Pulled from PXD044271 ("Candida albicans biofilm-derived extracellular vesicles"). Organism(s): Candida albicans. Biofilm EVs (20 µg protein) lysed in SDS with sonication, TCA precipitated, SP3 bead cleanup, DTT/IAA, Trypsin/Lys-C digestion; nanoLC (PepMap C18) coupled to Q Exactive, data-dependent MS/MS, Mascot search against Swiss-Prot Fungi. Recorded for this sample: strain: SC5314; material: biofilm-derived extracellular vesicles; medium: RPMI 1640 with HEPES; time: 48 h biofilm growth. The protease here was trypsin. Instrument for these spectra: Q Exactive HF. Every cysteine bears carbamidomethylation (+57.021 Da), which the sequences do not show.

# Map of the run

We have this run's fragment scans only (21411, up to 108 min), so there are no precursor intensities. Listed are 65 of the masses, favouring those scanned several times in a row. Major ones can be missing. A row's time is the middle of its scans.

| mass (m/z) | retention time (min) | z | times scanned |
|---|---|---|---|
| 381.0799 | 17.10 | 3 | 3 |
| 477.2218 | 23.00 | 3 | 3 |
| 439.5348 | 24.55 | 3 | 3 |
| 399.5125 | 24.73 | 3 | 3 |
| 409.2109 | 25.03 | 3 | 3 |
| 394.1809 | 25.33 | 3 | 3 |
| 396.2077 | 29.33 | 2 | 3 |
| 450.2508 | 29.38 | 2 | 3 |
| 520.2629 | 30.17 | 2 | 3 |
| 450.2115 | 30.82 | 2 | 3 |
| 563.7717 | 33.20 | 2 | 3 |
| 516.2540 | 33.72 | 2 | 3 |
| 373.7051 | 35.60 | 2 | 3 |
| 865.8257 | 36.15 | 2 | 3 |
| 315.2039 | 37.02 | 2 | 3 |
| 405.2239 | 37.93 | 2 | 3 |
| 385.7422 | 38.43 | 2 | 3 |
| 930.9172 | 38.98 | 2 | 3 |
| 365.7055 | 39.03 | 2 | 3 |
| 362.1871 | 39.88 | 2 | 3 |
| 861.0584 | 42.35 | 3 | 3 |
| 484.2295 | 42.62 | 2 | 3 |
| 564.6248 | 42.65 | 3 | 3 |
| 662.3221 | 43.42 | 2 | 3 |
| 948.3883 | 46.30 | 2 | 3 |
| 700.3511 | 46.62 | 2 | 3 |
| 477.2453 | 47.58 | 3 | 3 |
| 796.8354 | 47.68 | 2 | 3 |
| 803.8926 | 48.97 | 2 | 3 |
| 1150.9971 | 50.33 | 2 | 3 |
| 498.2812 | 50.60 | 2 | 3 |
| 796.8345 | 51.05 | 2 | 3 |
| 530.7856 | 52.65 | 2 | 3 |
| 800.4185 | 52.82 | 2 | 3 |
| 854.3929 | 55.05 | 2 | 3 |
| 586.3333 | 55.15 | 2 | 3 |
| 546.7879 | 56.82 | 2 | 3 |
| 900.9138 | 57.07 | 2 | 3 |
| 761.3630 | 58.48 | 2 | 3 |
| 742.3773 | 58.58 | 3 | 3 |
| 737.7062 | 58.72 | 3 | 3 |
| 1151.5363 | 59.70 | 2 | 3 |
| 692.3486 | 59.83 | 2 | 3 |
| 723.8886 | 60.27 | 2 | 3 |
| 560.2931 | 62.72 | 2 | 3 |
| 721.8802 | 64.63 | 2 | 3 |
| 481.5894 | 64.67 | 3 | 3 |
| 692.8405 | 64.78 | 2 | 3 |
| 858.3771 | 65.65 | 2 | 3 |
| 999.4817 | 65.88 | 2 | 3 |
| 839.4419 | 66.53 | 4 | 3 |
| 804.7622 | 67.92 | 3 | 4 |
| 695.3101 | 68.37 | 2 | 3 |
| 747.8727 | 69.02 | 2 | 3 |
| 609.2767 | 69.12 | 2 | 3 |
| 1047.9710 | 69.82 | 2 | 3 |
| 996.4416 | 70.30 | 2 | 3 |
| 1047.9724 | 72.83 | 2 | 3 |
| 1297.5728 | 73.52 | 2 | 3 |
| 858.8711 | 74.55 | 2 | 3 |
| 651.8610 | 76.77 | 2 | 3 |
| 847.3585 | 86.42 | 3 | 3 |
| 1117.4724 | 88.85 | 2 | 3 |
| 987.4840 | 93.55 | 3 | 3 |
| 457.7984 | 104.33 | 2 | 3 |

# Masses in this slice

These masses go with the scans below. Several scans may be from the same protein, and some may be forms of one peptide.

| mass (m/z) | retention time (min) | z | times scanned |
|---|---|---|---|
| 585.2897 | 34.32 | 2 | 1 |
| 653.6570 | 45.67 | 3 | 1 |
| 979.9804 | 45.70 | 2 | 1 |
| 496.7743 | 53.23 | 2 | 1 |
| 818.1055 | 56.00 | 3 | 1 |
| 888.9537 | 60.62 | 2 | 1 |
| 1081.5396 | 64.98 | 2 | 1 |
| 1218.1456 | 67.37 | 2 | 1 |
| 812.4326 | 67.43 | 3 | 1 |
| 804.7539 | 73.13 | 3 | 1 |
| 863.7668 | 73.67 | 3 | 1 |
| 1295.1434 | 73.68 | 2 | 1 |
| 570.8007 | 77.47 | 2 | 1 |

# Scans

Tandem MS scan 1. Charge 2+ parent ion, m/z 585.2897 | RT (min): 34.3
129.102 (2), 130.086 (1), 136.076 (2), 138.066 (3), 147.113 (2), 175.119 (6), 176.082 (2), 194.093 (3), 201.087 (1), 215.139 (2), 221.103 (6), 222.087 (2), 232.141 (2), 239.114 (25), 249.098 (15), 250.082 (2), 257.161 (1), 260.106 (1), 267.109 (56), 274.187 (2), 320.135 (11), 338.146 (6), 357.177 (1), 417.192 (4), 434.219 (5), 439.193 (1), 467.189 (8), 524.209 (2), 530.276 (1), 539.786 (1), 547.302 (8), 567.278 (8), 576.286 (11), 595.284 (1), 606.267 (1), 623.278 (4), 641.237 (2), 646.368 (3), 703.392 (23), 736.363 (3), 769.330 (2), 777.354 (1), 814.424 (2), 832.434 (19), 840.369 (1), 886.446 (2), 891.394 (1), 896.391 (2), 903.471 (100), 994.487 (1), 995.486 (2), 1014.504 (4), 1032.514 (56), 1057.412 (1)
Identified fragments:
175.12 → y1
274.19 → y2
434.22 → y3
547.30 → y4
646.37 → y5
703.39 → y6
832.43 → y7
903.47 → y8
1032.51 → y9
267.11 → b2
338.15 → b3
467.19 → b4
524.21 → b5
623.28 → b6
736.36 → b7
896.39 → b8
257.16 → y2-NH3
417.19 → y3-NH3
530.28 → y4-NH3
814.42 → y7-H2O
886.45 → y8-NH3
1014.50 → y9-H2O
249.10 → b2-H2O
320.14 → b3-H2O
239.11 → a2
439.19 → a4
595.28 → a6
576.29 → precursor-H2O(2+)
201.09 → int. EA
260.11 → int. CV
357.18 → int. AEGV
Candidate: HEAEGVICVR
Confidence in the match: high, 99%

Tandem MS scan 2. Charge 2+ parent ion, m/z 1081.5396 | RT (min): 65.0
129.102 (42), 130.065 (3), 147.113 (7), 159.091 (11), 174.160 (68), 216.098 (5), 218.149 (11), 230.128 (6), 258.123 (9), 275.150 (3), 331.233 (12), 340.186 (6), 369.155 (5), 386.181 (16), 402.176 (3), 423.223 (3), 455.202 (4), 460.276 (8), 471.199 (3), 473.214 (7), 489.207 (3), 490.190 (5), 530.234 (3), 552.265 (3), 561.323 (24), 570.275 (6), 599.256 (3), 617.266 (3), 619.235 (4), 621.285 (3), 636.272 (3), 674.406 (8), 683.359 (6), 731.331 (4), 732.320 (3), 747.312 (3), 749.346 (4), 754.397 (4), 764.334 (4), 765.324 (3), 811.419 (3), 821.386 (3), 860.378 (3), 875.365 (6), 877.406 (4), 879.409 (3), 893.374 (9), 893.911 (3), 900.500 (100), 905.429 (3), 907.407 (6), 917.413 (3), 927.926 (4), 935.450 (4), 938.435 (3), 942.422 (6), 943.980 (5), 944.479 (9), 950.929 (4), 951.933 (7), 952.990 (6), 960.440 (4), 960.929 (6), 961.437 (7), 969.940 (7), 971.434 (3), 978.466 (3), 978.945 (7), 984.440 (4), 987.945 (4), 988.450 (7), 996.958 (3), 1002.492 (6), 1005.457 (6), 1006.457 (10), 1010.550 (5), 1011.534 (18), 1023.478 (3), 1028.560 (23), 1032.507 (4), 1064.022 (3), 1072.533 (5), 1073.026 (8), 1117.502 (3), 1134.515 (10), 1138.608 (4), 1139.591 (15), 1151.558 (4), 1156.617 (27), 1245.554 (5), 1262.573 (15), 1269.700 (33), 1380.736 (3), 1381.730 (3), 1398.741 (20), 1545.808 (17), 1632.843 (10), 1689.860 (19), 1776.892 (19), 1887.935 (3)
Identified fragments:
147.11 → y1
218.15 → y2
331.23 → y3
460.28 → y4
561.32 → y5
674.41 → y6
900.50 → y8
1028.56 → y9
1156.62 → y10
1269.70 → y11
1398.74 → y12
1545.81 → y13
1632.84 → y14
1689.86 → y15
1776.89 → y16
952.99 → y17(2+)
258.12 → b2
386.18 → b3
473.21 → b4
530.23 → b5
617.27 → b6
764.33 → b7
893.37 → b8
1006.46 → b9
1134.52 → b10
1262.57 → b11
129.10 → y1-H2O
1010.55 → y9-H2O
1011.53 → y9-NH3
1138.61 → y10-H2O
1139.59 → y10-NH3
1380.74 → y12-H2O
1887.94 → y17-NH3
943.98 → y17-H2O(2+)
369.16 → b3-NH3
455.20 → b4-H2O
599.26 → b6-H2O
747.31 → b7-NH3
875.37 → b8-H2O
988.45 → b9-H2O
1245.55 → b11-NH3
230.13 → a2
978.47 → a9
1072.53 → precursor-H2O(2+)
1073.03 → precursor-NH3(2+)
216.10 → int. QS
340.19 → int. PEI
570.28 → int. PEITE
683.36 → int. PEITEI
159.09 → imm(W)
944.48 → y17-H2O(2+)+i
1381.73 → y12-H2O+i
Candidate: WAQSGSFELQQPEITEIAK
Confidence in the match: high, 98%

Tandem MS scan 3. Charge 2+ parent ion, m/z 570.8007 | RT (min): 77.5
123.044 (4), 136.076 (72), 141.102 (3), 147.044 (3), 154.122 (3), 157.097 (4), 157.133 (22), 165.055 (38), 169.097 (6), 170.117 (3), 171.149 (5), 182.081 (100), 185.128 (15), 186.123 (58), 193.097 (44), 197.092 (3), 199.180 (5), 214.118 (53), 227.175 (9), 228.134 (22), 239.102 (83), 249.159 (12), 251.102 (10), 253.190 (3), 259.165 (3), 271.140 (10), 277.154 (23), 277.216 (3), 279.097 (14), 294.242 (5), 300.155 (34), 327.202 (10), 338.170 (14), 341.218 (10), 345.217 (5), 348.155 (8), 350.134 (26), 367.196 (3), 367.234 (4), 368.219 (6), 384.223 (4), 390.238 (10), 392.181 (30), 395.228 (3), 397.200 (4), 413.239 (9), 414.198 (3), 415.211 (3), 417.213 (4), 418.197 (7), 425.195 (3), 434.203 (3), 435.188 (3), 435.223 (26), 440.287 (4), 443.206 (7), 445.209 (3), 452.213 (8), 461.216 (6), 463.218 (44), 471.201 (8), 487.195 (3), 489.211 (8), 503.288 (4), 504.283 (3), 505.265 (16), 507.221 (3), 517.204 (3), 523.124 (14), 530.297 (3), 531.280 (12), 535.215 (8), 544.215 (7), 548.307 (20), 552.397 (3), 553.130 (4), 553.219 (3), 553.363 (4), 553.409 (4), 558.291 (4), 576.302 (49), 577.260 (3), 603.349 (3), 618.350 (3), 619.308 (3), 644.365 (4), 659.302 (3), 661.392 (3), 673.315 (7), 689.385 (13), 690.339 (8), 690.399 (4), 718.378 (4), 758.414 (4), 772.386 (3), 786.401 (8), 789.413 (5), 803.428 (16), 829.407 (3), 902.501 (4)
Identified fragments:
182.08 → y1
239.10 → y2
338.17 → y3
452.21 → y4
185.13 → b2
300.16 → b3
463.22 → b4
576.30 → b5
689.39 → b6
803.43 → b7
902.50 → b8
434.20 → y4-H2O
435.19 → y4-NH3
445.21 → b4-H2O
558.29 → b5-H2O
786.40 → b7-NH3
157.13 → a2
435.22 → a4
548.31 → a5
661.39 → a6
157.10 → int. VG
186.12 → int. NV-CO
199.18 → int. LI-CO
214.12 → int. NV
227.18 → int. LI
228.13 → int. IN
249.16 → int. YL-CO
251.10 → int. DY-CO
271.14 → int. NVG
277.15 → int. YL
279.10 → int. DY
327.20 → int. INV
341.22 → int. LIN
350.13 → int. ADY
384.22 → int. INVG
390.24 → int. YLI
392.18 → int. DYL
440.29 → int. LINV
504.28 → int. YLIN
505.27 → int. DYLI
136.08 → imm(Y)
Candidate: LADYLINVGY
Confidence in the match: high, 99%

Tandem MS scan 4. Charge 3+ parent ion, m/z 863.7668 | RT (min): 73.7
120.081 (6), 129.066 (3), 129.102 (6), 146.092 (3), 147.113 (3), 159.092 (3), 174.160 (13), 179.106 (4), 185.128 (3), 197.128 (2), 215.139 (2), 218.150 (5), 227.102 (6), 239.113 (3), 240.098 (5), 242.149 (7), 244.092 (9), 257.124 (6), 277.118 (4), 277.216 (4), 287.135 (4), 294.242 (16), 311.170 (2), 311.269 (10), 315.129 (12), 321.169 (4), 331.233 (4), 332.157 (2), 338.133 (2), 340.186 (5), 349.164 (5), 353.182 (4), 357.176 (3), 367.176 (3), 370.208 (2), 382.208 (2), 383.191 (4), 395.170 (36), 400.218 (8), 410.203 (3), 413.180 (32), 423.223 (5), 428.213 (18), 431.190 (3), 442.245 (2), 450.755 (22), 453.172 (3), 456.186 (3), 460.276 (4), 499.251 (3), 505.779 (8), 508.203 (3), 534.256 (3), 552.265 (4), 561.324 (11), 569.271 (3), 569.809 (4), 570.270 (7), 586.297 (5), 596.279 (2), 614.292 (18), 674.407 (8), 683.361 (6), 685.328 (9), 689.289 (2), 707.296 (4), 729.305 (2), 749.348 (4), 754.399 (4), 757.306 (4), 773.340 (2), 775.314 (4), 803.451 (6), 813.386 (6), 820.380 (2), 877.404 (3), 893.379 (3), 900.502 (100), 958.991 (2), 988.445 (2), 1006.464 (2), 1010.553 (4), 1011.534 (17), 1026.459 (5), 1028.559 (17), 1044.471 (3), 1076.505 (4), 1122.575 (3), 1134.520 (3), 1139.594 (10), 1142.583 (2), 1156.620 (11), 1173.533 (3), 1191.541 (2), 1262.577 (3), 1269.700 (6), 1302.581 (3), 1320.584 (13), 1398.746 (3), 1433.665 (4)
Against scan 2, this peptide measures about 427.21 Da heavier. Recurring here: that scan's y4, y5, y6, y8, y9, y10, y11 and y12. Moved by the same mass: that scan's b2 to 685.33 (b7 here), b3 to 813.39 (b8 here), b6 to 1044.47 (b11 here), b7 to 1191.54 (b12 here), b8 to 1320.58 (b13 here).
Identified fragments:
147.11 → y1
218.15 → y2
331.23 → y3
460.28 → y4
561.32 → y5
674.41 → y6
803.45 → y7
900.50 → y8
450.76 → y8(2+)
1028.56 → y9
1156.62 → y10
1269.70 → y11
1398.75 → y12
129.07 → b2
244.09 → b3
315.13 → b4
428.21 → b5
614.29 → b6
685.33 → b7
813.39 → b8
1044.47 → b11
1191.54 → b12
1320.58 → b13
1433.67 → b14
129.10 → y1-H2O
442.25 → y8-NH3(2+)
1010.55 → y9-H2O
1011.53 → y9-NH3
505.78 → y9-H2O(2+)
1139.59 → y10-NH3
569.81 → y10-H2O(2+)
410.20 → b5-H2O
596.28 → b6-H2O
1026.46 → b11-H2O
1173.53 → b12-H2O
1302.58 → b13-H2O
287.14 → a4
400.22 → a5
586.30 → a6
185.13 → int. AL
197.13 → int. IT-H2O
215.14 → int. IT
227.10 → int. PE
242.15 → int. LQ
257.12 → int. QQ
277.12 → int. FE
340.19 → int. PEI
357.18 → int. GDAL
370.21 → int. LQQ
499.25 → int. ELQQ
683.36 → int. PEITEI
120.08 → imm(F)
159.09 → imm(W)
Candidate: AGDALWAQSGSFELQQPEITEIAK
Confidence in the match: high, 99%

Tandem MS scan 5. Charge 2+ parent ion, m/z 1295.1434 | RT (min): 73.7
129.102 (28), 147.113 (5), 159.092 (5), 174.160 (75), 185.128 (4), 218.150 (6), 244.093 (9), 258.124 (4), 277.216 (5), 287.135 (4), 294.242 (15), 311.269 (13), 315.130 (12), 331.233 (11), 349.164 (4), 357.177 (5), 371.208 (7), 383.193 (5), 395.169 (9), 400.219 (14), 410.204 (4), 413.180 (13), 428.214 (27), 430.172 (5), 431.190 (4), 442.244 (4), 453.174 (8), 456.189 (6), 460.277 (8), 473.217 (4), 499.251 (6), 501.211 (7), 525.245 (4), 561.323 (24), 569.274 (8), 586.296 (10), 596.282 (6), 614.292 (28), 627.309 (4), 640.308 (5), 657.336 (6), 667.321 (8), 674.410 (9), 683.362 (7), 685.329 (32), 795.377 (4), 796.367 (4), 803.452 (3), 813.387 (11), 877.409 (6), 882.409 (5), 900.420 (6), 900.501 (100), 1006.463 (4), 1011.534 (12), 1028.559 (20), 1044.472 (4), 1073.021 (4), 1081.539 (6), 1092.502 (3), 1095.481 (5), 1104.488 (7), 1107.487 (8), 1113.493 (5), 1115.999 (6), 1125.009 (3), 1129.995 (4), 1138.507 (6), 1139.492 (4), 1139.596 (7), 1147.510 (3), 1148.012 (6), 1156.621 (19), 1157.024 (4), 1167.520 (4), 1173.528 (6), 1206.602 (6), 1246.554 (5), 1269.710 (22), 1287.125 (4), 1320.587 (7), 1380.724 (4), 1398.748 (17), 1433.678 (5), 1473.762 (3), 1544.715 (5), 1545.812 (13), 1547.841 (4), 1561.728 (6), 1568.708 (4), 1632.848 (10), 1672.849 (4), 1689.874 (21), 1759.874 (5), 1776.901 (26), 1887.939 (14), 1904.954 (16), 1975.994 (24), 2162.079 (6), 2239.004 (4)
The same neutral mass as scan 4, in a different charge state and at about the same time. The peaks in common include that scan's y5, y6, y7, y8, y9, y10, y11 and y12.
Identified fragments:
147.11 → y1
218.15 → y2
331.23 → y3
460.28 → y4
561.32 → y5
674.41 → y6
803.45 → y7
900.50 → y8
1028.56 → y9
1156.62 → y10
1269.71 → y11
1398.75 → y12
1545.81 → y13
1632.85 → y14
1689.87 → y15
1776.90 → y16
1904.95 → y17
1975.99 → y18
2162.08 → y19
1081.54 → y19(2+)
244.09 → b3
315.13 → b4
428.21 → b5
614.29 → b6
685.33 → b7
813.39 → b8
900.42 → b9
1044.47 → b11
1320.59 → b13
1433.68 → b14
1561.73 → b15
129.10 → y1-H2O
1011.53 → y9-NH3
1139.60 → y10-NH3
1380.72 → y12-H2O
1672.85 → y15-NH3
1759.87 → y16-NH3
1887.94 → y17-NH3
1073.02 → y19-NH3(2+)
410.20 → b5-H2O
596.28 → b6-H2O
667.32 → b7-H2O
795.38 → b8-H2O
796.37 → b8-NH3
882.41 → b9-H2O
1173.53 → b12-H2O
287.14 → a4
400.22 → a5
586.30 → a6
657.34 → a7
185.13 → int. AL
258.12 → int. WA
357.18 → int. GDAL
371.21 → int. ALW
442.24 → int. ALWA
473.22 → int. WAQS
499.25 → int. ELQQ
683.36 → int. PEITEI
159.09 → imm(W)
Candidate: AGDALWAQSGSFELQQPEITEIAK
Confidence in the match: high, 99%

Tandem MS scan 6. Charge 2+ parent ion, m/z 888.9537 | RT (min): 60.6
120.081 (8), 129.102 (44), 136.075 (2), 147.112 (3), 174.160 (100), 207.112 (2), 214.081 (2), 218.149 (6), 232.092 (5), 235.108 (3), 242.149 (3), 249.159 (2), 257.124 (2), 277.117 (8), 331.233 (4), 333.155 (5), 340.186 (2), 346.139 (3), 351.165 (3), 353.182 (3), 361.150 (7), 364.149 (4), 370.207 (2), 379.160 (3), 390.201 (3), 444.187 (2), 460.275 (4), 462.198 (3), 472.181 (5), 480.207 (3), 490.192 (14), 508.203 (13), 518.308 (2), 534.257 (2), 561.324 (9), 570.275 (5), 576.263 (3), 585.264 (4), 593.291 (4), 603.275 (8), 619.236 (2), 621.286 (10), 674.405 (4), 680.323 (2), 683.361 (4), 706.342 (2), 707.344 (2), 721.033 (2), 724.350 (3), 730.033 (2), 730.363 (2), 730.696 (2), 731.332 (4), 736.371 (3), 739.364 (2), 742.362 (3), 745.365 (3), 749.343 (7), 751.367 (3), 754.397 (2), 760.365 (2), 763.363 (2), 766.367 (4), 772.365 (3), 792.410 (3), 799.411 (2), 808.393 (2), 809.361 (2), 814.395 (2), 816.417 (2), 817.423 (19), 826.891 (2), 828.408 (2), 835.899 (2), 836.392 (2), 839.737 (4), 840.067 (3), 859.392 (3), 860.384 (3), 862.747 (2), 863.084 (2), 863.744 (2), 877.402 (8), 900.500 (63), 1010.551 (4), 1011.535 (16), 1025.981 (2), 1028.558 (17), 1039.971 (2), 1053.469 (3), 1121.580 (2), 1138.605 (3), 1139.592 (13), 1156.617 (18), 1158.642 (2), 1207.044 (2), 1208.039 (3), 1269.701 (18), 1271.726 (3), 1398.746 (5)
Against scan 2, this peptide measures about 385.17 Da lighter. Shared peaks include that scan's y4, y5, y6, y8, y9, y10, y11 and y12. Shifted by that mass: that scan's b6 to 232.09 (b3 here), b7 to 379.16 (b4 here), b8 to 508.20 (b5 here), b9 to 621.29 (b6 here), b10 to 749.34 (b7 here).
Identified fragments:
147.11 → y1
218.15 → y2
331.23 → y3
460.28 → y4
561.32 → y5
674.41 → y6
900.50 → y8
1028.56 → y9
1156.62 → y10
1269.70 → y11
1398.75 → y12
232.09 → b3
379.16 → b4
508.20 → b5
621.29 → b6
749.34 → b7
877.40 → b8
129.10 → y1-H2O
1010.55 → y9-H2O
1011.54 → y9-NH3
1138.61 → y10-H2O
1139.59 → y10-NH3
214.08 → b3-H2O
361.15 → b4-H2O
490.19 → b5-H2O
603.28 → b6-H2O
731.33 → b7-H2O
859.39 → b8-H2O
860.38 → b8-NH3
351.17 → a4
480.21 → a5
593.29 → a6
207.11 → int. SF-CO
235.11 → int. SF
242.15 → int. LQ
257.12 → int. QQ
277.12 → int. FE
340.19 → int. PEI
346.14 → int. SFE-H2O
364.15 → int. SFE
370.21 → int. LQQ
390.20 → int. FEL
570.28 → int. PEITE
683.36 → int. PEITEI
120.08 → imm(F)
Candidate: SGSFELQQPEITEIAK
Confidence in the match: high, 99%

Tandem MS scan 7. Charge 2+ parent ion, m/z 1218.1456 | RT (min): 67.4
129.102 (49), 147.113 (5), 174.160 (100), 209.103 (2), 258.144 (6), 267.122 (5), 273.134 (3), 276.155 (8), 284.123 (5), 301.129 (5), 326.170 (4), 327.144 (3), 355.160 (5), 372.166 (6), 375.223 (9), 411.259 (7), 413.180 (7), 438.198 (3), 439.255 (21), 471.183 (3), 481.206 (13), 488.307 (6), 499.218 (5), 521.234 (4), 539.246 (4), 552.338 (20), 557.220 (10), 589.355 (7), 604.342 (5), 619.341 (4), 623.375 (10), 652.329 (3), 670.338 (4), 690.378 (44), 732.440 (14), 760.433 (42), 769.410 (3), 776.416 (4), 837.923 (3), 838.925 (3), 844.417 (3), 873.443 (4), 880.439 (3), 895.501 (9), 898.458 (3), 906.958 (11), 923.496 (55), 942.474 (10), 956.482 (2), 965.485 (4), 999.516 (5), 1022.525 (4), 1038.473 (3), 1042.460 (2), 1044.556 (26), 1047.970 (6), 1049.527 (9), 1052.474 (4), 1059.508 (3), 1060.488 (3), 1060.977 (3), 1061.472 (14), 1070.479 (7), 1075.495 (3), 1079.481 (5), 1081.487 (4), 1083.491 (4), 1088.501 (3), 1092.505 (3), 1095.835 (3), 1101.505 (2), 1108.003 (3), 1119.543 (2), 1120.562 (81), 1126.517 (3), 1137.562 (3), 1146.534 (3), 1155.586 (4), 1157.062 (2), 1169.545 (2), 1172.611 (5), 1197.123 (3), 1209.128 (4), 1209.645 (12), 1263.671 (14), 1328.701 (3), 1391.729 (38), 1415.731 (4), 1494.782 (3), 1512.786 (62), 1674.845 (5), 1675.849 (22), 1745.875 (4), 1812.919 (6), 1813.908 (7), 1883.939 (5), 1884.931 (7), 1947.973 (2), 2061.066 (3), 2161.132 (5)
Identified fragments:
147.11 → y1
276.16 → y2
375.22 → y3
488.31 → y4
589.36 → y5
1044.56 → y10
1172.61 → y11
1328.70 → y13
1415.73 → y14
1512.79 → y15
1675.85 → y16
1812.92 → y17
906.96 → y17(2+)
1883.94 → y18
942.47 → y18(2+)
326.17 → b3
439.26 → b4
552.34 → b5
623.38 → b6
760.43 → b7
923.50 → b8
1263.67 → b12
1391.73 → b13
1674.85 → b16
837.92 → b16(2+)
1745.88 → b17
873.44 → b17(2+)
1947.97 → b19
2061.07 → b20
129.10 → y1-H2O
258.14 → y2-H2O
1155.59 → y11-NH3
1494.78 → y15-H2O
965.49 → b19-H2O(2+)
1022.53 → b20-NH3(2+)
411.26 → a4
732.44 → a7
895.50 → a8
1209.13 → precursor-H2O(2+)
209.10 → int. AH
273.13 → int. HY-CO
284.12 → int. PGE
301.13 → int. HY
355.16 → int. PGEA
372.17 → int. AHY
1813.91 → y17+i
1884.93 → y18+i
Candidate: [Gln->pyro-Glu]-QTILIAHYPSGVQPGEATTLVEK
Confidence in the match: high, 99%

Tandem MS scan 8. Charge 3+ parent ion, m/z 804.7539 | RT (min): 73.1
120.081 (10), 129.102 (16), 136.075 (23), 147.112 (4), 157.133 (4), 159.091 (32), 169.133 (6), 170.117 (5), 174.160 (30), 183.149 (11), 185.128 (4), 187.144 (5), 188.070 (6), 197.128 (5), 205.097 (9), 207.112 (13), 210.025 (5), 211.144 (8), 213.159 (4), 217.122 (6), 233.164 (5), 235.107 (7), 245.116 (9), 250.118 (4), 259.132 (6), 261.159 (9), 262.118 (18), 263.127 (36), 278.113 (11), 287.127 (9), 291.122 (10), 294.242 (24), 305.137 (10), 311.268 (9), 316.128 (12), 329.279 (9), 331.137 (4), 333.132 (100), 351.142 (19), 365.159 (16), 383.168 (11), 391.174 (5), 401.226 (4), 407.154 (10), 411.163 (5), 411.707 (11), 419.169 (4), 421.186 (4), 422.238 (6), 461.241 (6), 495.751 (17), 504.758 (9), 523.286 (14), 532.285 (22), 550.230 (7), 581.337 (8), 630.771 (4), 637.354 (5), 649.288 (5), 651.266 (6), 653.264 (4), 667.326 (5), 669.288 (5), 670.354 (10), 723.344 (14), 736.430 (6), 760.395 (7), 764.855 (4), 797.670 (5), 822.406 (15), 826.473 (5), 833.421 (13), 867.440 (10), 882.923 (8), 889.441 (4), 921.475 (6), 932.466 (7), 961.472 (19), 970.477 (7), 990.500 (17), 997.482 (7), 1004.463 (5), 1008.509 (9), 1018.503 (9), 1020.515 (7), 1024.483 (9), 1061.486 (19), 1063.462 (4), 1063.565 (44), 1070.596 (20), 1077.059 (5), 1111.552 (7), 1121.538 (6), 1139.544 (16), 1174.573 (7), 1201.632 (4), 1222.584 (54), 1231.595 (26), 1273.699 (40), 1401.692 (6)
Identified fragments:
147.11 → y1
667.33 → y5
867.44 → y7
1063.57 → y9
532.29 → y9(2+)
1273.70 → y11
637.35 → y11(2+)
723.34 → b6
822.41 → b7
411.71 → b7(2+)
921.48 → b8
461.24 → b8(2+)
1008.51 → b9
504.76 → b9(2+)
1139.54 → b10
129.10 → y1-H2O
523.29 → y9-H2O(2+)
990.50 → b9-H2O
495.75 → b9-H2O(2+)
1121.54 → b10-H2O
1111.55 → a10
136.08 → imm(Y)
Candidate: QRPEPDVVSMPLPVSLEDLYK
Confidence in the match: fairly high, 90%
Another precursor seems to contribute: NYEMPFPIVVADGR, 2+, precursor 804.39. Ions: b2 278.11, b3 407.15, y8 826.47, y10 1070.60, y11 1201.63

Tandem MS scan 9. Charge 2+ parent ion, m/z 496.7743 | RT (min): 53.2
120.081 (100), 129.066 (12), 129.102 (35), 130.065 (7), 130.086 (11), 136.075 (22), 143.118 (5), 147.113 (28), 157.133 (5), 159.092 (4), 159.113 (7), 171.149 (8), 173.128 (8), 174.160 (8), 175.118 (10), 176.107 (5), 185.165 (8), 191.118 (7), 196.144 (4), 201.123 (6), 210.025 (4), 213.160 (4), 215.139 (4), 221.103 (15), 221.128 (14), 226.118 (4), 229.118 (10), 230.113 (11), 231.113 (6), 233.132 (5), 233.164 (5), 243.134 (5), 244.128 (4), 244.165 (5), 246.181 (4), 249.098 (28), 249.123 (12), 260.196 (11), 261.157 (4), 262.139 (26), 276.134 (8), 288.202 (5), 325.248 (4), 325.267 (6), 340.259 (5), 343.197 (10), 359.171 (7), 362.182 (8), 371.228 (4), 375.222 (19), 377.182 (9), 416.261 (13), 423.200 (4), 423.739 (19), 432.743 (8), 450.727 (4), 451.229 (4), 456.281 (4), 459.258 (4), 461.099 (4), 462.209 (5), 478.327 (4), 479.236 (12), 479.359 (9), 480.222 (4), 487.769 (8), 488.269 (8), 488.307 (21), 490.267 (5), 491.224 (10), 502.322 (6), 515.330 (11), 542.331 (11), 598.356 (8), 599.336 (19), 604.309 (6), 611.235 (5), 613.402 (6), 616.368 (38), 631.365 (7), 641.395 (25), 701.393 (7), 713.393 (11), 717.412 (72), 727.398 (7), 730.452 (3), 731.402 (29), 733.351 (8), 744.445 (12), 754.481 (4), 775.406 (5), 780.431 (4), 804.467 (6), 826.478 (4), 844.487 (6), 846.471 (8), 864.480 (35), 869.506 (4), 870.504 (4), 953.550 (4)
Identified fragments:
147.11 → y1
262.14 → y2
375.22 → y3
488.31 → y4
616.37 → y5
717.41 → y6
864.48 → y7
432.74 → y7(2+)
129.07 → b2
276.13 → b3
377.18 → b4
731.40 → b7
129.10 → y1-H2O
130.09 → y1-NH3
244.13 → y2-H2O
598.36 → y5-H2O
599.34 → y5-NH3
846.47 → y7-H2O
423.74 → y7-H2O(2+)
459.26 → y8-H2O(2+)
359.17 → b4-H2O
713.39 → b7-H2O
487.77 → precursor-H2O(2+)
201.12 → int. LD-CO
221.13 → int. FT-CO
229.12 → int. LD
230.11 → int. TQ
231.11 → int. FT-H2O
249.12 → int. FT
343.20 → int. TQL
456.28 → int. TQLL
490.27 → int. FTQL
120.08 → imm(F)
488.27 → precursor-H2O(2+)+i
Candidate: GAFTQLLDK
Confidence in the match: high, 99%

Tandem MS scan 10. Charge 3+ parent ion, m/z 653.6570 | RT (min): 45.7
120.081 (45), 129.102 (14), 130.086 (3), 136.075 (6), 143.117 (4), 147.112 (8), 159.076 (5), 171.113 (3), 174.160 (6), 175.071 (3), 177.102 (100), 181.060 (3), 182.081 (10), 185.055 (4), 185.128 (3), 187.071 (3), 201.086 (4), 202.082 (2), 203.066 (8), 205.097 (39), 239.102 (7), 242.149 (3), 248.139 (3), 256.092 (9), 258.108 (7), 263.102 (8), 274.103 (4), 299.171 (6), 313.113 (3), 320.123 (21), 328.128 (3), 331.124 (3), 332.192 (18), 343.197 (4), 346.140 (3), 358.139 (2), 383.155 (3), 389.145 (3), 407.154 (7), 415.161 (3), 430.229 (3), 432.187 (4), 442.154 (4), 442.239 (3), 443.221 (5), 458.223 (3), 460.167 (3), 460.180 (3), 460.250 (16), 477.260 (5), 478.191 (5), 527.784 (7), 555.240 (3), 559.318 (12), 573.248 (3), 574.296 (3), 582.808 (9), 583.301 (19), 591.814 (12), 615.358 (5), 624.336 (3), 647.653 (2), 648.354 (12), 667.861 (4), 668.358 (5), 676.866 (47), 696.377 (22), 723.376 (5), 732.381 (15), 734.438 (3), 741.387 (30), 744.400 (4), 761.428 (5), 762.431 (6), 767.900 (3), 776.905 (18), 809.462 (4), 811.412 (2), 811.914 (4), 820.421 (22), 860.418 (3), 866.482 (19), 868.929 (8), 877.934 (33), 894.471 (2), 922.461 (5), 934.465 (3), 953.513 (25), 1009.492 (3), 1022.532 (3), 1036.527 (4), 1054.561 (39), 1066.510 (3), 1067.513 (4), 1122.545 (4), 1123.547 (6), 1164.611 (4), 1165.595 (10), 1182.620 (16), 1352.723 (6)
Identified fragments:
147.11 → y1
332.19 → y3
460.25 → y4
559.32 → y5
696.38 → y6
809.46 → y7
866.48 → y8
953.51 → y9
477.26 → y9(2+)
1054.56 → y10
527.78 → y10(2+)
1182.62 → y11
591.81 → y11(2+)
648.35 → y12(2+)
1352.72 → y13
676.87 → y13(2+)
741.39 → y14(2+)
776.91 → y15(2+)
820.42 → y16(2+)
877.93 → y17(2+)
205.10 → b2
320.12 → b3
407.15 → b4
478.19 → b5
129.10 → y1-H2O
130.09 → y1-NH3
442.24 → y4-H2O
443.22 → y4-NH3
1164.61 → y11-H2O
1165.60 → y11-NH3
582.81 → y11-H2O(2+)
583.30 → y11-NH3(2+)
667.86 → y13-H2O(2+)
668.36 → y13-NH3(2+)
732.38 → y14-H2O(2+)
767.90 → y15-H2O(2+)
811.41 → y16-H2O(2+)
811.91 → y16-NH3(2+)
868.93 → y17-H2O(2+)
389.15 → b4-H2O
460.18 → b5-H2O
177.10 → a2
647.65 → precursor-H2O(3+)
143.12 → int. GL-CO
159.08 → int. SA
171.11 → int. GL
175.07 → int. DS-CO
185.06 → int. DS-H2O
187.07 → int. EG
201.09 → int. AE
203.07 → int. DS
242.15 → int. LQ
256.09 → int. DSA-H2O
258.11 → int. AEG
263.10 → int. FD
274.10 → int. DSA
299.17 → int. GLQ
343.20 → int. LQT
430.23 → int. LQTS
120.08 → imm(F)
Candidate: GFDSAEGLQTSGLHVQGQK
Confidence in the match: high, 99%

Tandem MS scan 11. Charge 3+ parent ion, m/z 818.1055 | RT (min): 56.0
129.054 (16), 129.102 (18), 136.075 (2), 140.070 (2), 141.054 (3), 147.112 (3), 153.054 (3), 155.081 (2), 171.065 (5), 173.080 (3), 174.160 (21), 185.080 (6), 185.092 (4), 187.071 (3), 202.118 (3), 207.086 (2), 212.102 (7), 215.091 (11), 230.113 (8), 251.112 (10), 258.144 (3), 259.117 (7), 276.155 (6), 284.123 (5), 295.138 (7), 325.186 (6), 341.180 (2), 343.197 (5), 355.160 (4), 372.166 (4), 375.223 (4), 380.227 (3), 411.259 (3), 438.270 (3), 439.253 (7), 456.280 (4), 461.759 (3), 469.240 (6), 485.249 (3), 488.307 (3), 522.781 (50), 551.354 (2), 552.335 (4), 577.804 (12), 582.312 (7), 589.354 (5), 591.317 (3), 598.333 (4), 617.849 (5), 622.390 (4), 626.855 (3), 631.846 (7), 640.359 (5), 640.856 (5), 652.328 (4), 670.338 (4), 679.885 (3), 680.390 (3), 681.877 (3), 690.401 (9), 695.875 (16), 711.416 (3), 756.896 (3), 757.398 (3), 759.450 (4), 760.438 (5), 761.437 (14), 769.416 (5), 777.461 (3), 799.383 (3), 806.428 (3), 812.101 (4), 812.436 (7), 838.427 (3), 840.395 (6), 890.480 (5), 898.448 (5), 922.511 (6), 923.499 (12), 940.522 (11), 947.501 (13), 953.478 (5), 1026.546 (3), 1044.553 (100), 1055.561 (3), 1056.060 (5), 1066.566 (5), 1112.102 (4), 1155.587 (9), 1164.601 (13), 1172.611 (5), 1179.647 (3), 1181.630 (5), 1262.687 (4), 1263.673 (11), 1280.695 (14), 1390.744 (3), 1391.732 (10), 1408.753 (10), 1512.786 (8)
Against scan 7, this peptide measures about 17.02 Da heavier. The peaks in common include scan 7's y1, y2, y3, y4, y5, y10, y11 and y15. Moved by the same mass: that scan's b3 to 343.20, b4 to 456.28, b7 to 777.46, b8 to 940.52, b12 to 1280.70.
Identified fragments:
147.11 → y1
276.16 → y2
375.22 → y3
488.31 → y4
589.35 → y5
690.40 → y6
761.44 → y7
890.48 → y8
947.50 → y9
1044.55 → y10
522.78 → y10(2+)
1172.61 → y11
1512.79 → y15
756.90 → y15(2+)
838.43 → y16(2+)
1055.56 → y20(2+)
1112.10 → y21(2+)
230.11 → b2
343.20 → b3
456.28 → b4
777.46 → b7
940.52 → b8
1181.63 → b11
591.32 → b11(2+)
1280.70 → b12
640.86 → b12(2+)
1408.75 → b13
129.10 → y1-H2O
258.14 → y2-H2O
1026.55 → y10-H2O
1155.59 → y11-NH3
577.80 → y11-H2O(2+)
898.45 → y17-NH3(2+)
212.10 → b2-H2O
325.19 → b3-H2O
438.27 → b4-H2O
439.25 → b4-NH3
551.35 → b5-H2O
552.34 → b5-NH3
622.39 → b6-H2O
759.45 → b7-H2O
760.44 → b7-NH3
380.23 → b7-H2O(2+)
922.51 → b8-H2O
923.50 → b8-NH3
461.76 → b8-H2O(2+)
1164.60 → b11-NH3
582.31 → b11-H2O(2+)
1262.69 → b12-H2O
1263.67 → b12-NH3
631.85 → b12-H2O(2+)
1390.74 → b13-H2O
1391.73 → b13-NH3
695.88 → b13-H2O(2+)
202.12 → a2
812.10 → precursor-H2O(3+)
812.44 → precursor-NH3(3+)
155.08 → int. PG
185.09 → int. PS
187.07 → int. GE
284.12 → int. PGE
341.18 → int. PSGV
355.16 → int. PGEA
372.17 → int. AHY
469.24 → int. PSGVQ
485.25 → int. IAHY
136.08 → imm(Y)
757.40 → y15(2+)+i
1056.06 → y20(2+)+i
Candidate: QTILIAHYPSGVQPGEATTLVEK
Confidence in the match: high, 99%

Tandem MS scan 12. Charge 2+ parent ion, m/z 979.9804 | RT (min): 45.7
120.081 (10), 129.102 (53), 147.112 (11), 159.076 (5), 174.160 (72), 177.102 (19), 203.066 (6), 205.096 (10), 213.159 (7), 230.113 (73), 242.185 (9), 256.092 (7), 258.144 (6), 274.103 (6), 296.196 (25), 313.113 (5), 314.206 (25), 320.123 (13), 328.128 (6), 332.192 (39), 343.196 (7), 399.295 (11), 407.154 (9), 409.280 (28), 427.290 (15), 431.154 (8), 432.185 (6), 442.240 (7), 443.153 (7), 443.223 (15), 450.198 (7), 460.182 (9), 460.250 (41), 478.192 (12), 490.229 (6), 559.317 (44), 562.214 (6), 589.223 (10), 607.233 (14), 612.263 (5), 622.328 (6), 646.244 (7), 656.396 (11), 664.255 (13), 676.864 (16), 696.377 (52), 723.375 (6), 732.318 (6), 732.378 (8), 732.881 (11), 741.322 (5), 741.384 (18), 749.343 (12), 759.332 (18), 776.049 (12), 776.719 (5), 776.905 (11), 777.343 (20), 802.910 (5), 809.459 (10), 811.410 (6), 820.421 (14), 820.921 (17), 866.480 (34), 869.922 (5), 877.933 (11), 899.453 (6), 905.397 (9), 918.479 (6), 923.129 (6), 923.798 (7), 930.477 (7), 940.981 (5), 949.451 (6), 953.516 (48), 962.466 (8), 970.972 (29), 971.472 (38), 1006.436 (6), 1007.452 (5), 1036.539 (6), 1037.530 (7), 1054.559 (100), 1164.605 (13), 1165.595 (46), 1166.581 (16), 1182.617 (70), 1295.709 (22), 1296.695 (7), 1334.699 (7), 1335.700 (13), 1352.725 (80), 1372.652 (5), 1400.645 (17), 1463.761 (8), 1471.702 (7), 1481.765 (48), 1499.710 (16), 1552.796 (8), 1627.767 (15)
The same neutral mass as scan 10, at another charge and at about the same time. Recurring here: that scan's y10, y11, y13, y13(2+), y14(2+), y15(2+), y16(2+) and y17(2+).
Identified fragments:
147.11 → y1
332.19 → y3
460.25 → y4
559.32 → y5
696.38 → y6
809.46 → y7
866.48 → y8
953.52 → y9
1054.56 → y10
1182.62 → y11
1295.71 → y12
1352.73 → y13
676.86 → y13(2+)
1481.77 → y14
741.38 → y14(2+)
1552.80 → y15
776.91 → y15(2+)
820.42 → y16(2+)
877.93 → y17(2+)
205.10 → b2
320.12 → b3
407.15 → b4
478.19 → b5
607.23 → b6
664.26 → b7
777.34 → b8
905.40 → b9
1006.44 → b10
1400.65 → b14
1499.71 → b15
1627.77 → b16
129.10 → y1-H2O
258.14 → y2-NH3
442.24 → y4-H2O
443.22 → y4-NH3
1037.53 → y10-NH3
1164.61 → y11-H2O
1165.60 → y11-NH3
1335.70 → y13-NH3
1463.76 → y14-H2O
732.38 → y14-H2O(2+)
811.41 → y16-H2O(2+)
460.18 → b5-H2O
589.22 → b6-H2O
646.24 → b7-H2O
759.33 → b8-H2O
177.10 → a2
450.20 → a5
749.34 → a8
1372.65 → a14
970.97 → precursor-H2O(2+)
971.47 → precursor-NH3(2+)
159.08 → int. SA
203.07 → int. DS
230.11 → int. QT
256.09 → int. DSA-H2O
274.10 → int. DSA
343.20 → int. LQT
120.08 → imm(F)
732.88 → y14-H2O(2+)+i
820.92 → y16(2+)+i
Candidate: GFDSAEGLQTSGLHVQGQK
Confidence in the match: high, 99%

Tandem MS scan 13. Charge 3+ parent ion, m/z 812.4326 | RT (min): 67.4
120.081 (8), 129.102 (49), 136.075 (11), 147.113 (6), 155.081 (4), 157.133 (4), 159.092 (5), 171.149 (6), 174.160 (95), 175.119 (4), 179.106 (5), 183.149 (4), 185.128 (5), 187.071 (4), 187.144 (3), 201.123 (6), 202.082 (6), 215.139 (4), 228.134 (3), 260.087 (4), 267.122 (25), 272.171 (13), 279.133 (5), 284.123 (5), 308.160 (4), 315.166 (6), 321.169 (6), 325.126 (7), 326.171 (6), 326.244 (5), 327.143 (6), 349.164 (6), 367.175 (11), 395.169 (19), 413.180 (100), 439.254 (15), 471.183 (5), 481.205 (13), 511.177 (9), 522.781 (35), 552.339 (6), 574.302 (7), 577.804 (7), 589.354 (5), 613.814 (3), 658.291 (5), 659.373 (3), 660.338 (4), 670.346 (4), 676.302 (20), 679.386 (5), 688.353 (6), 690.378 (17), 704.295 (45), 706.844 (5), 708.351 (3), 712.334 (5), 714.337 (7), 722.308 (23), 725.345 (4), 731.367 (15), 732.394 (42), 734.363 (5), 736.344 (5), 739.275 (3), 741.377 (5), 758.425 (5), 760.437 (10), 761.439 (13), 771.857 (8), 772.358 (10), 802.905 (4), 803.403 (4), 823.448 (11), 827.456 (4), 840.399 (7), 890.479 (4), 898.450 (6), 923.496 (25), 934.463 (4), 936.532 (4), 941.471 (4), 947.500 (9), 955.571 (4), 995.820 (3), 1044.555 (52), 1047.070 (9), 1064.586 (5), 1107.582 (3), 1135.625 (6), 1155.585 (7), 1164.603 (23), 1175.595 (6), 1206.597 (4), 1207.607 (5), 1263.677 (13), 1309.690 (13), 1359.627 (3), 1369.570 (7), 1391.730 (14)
Same neutral mass as scan 7, in a different charge state and at about the same time. Recurring here: that scan's b5, b7, b8, b12, b13, y1, y5 and y10.
Identified fragments:
147.11 → y1
589.35 → y5
761.44 → y7
890.48 → y8
947.50 → y9
1044.56 → y10
522.78 → y10(2+)
326.17 → b3
439.25 → b4
552.34 → b5
760.44 → b7
923.50 → b8
1107.58 → b10
1164.60 → b11
1263.68 → b12
1391.73 → b13
129.10 → y1-H2O
1155.59 → y11-NH3
577.80 → y11-H2O(2+)
898.45 → y17-NH3(2+)
308.16 → b3-H2O
284.12 → int. PGE
136.08 → imm(Y)
Candidate: [Gln->pyro-Glu]-QTILIAHYPSGVQPGEATTLVEK
Confidence in the match: high, 99%

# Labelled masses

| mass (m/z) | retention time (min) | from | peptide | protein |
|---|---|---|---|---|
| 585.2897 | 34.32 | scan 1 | HEAEGVICVR | PFY1 |
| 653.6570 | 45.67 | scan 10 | GFDSAEGLQTSGLHVQGQK | PFY1 |
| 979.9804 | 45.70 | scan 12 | GFDSAEGLQTSGLHVQGQK | PFY1 |
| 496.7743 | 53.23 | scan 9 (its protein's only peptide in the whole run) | GAFTQLLDK | NUO3 (rests on one peptide) |
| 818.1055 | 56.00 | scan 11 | QTILIAHYPSGVQPGEATTLVEK | PFY1 |
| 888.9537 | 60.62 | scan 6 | SGSFELQQPEITEIAK | PFY1 |
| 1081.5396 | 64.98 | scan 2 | WAQSGSFELQQPEITEIAK | PFY1 |
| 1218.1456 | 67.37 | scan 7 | [Gln->pyro-Glu]-QTILIAHYPSGVQPGEATTLVEK | PFY1 |
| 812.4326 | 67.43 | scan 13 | [Gln->pyro-Glu]-QTILIAHYPSGVQPGEATTLVEK | PFY1 |
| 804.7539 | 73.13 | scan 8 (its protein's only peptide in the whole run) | QRPEPDVVSMPLPVSLEDLYK | SIS1 (rests on one peptide) |
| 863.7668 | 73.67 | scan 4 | AGDALWAQSGSFELQQPEITEIAK | PFY1 |
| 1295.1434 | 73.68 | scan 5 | AGDALWAQSGSFELQQPEITEIAK | PFY1 |
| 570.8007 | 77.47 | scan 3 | LADYLINVGY | PFY1 |

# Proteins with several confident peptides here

- Scans 1, 2, 3, 4, 5, 6, 7, 10, 11, 12 and 13: 7 peptides of Profilin (PFY1, P53696). These scans cover residues 25-67, 82-91 and 94-126 of its 126 residues.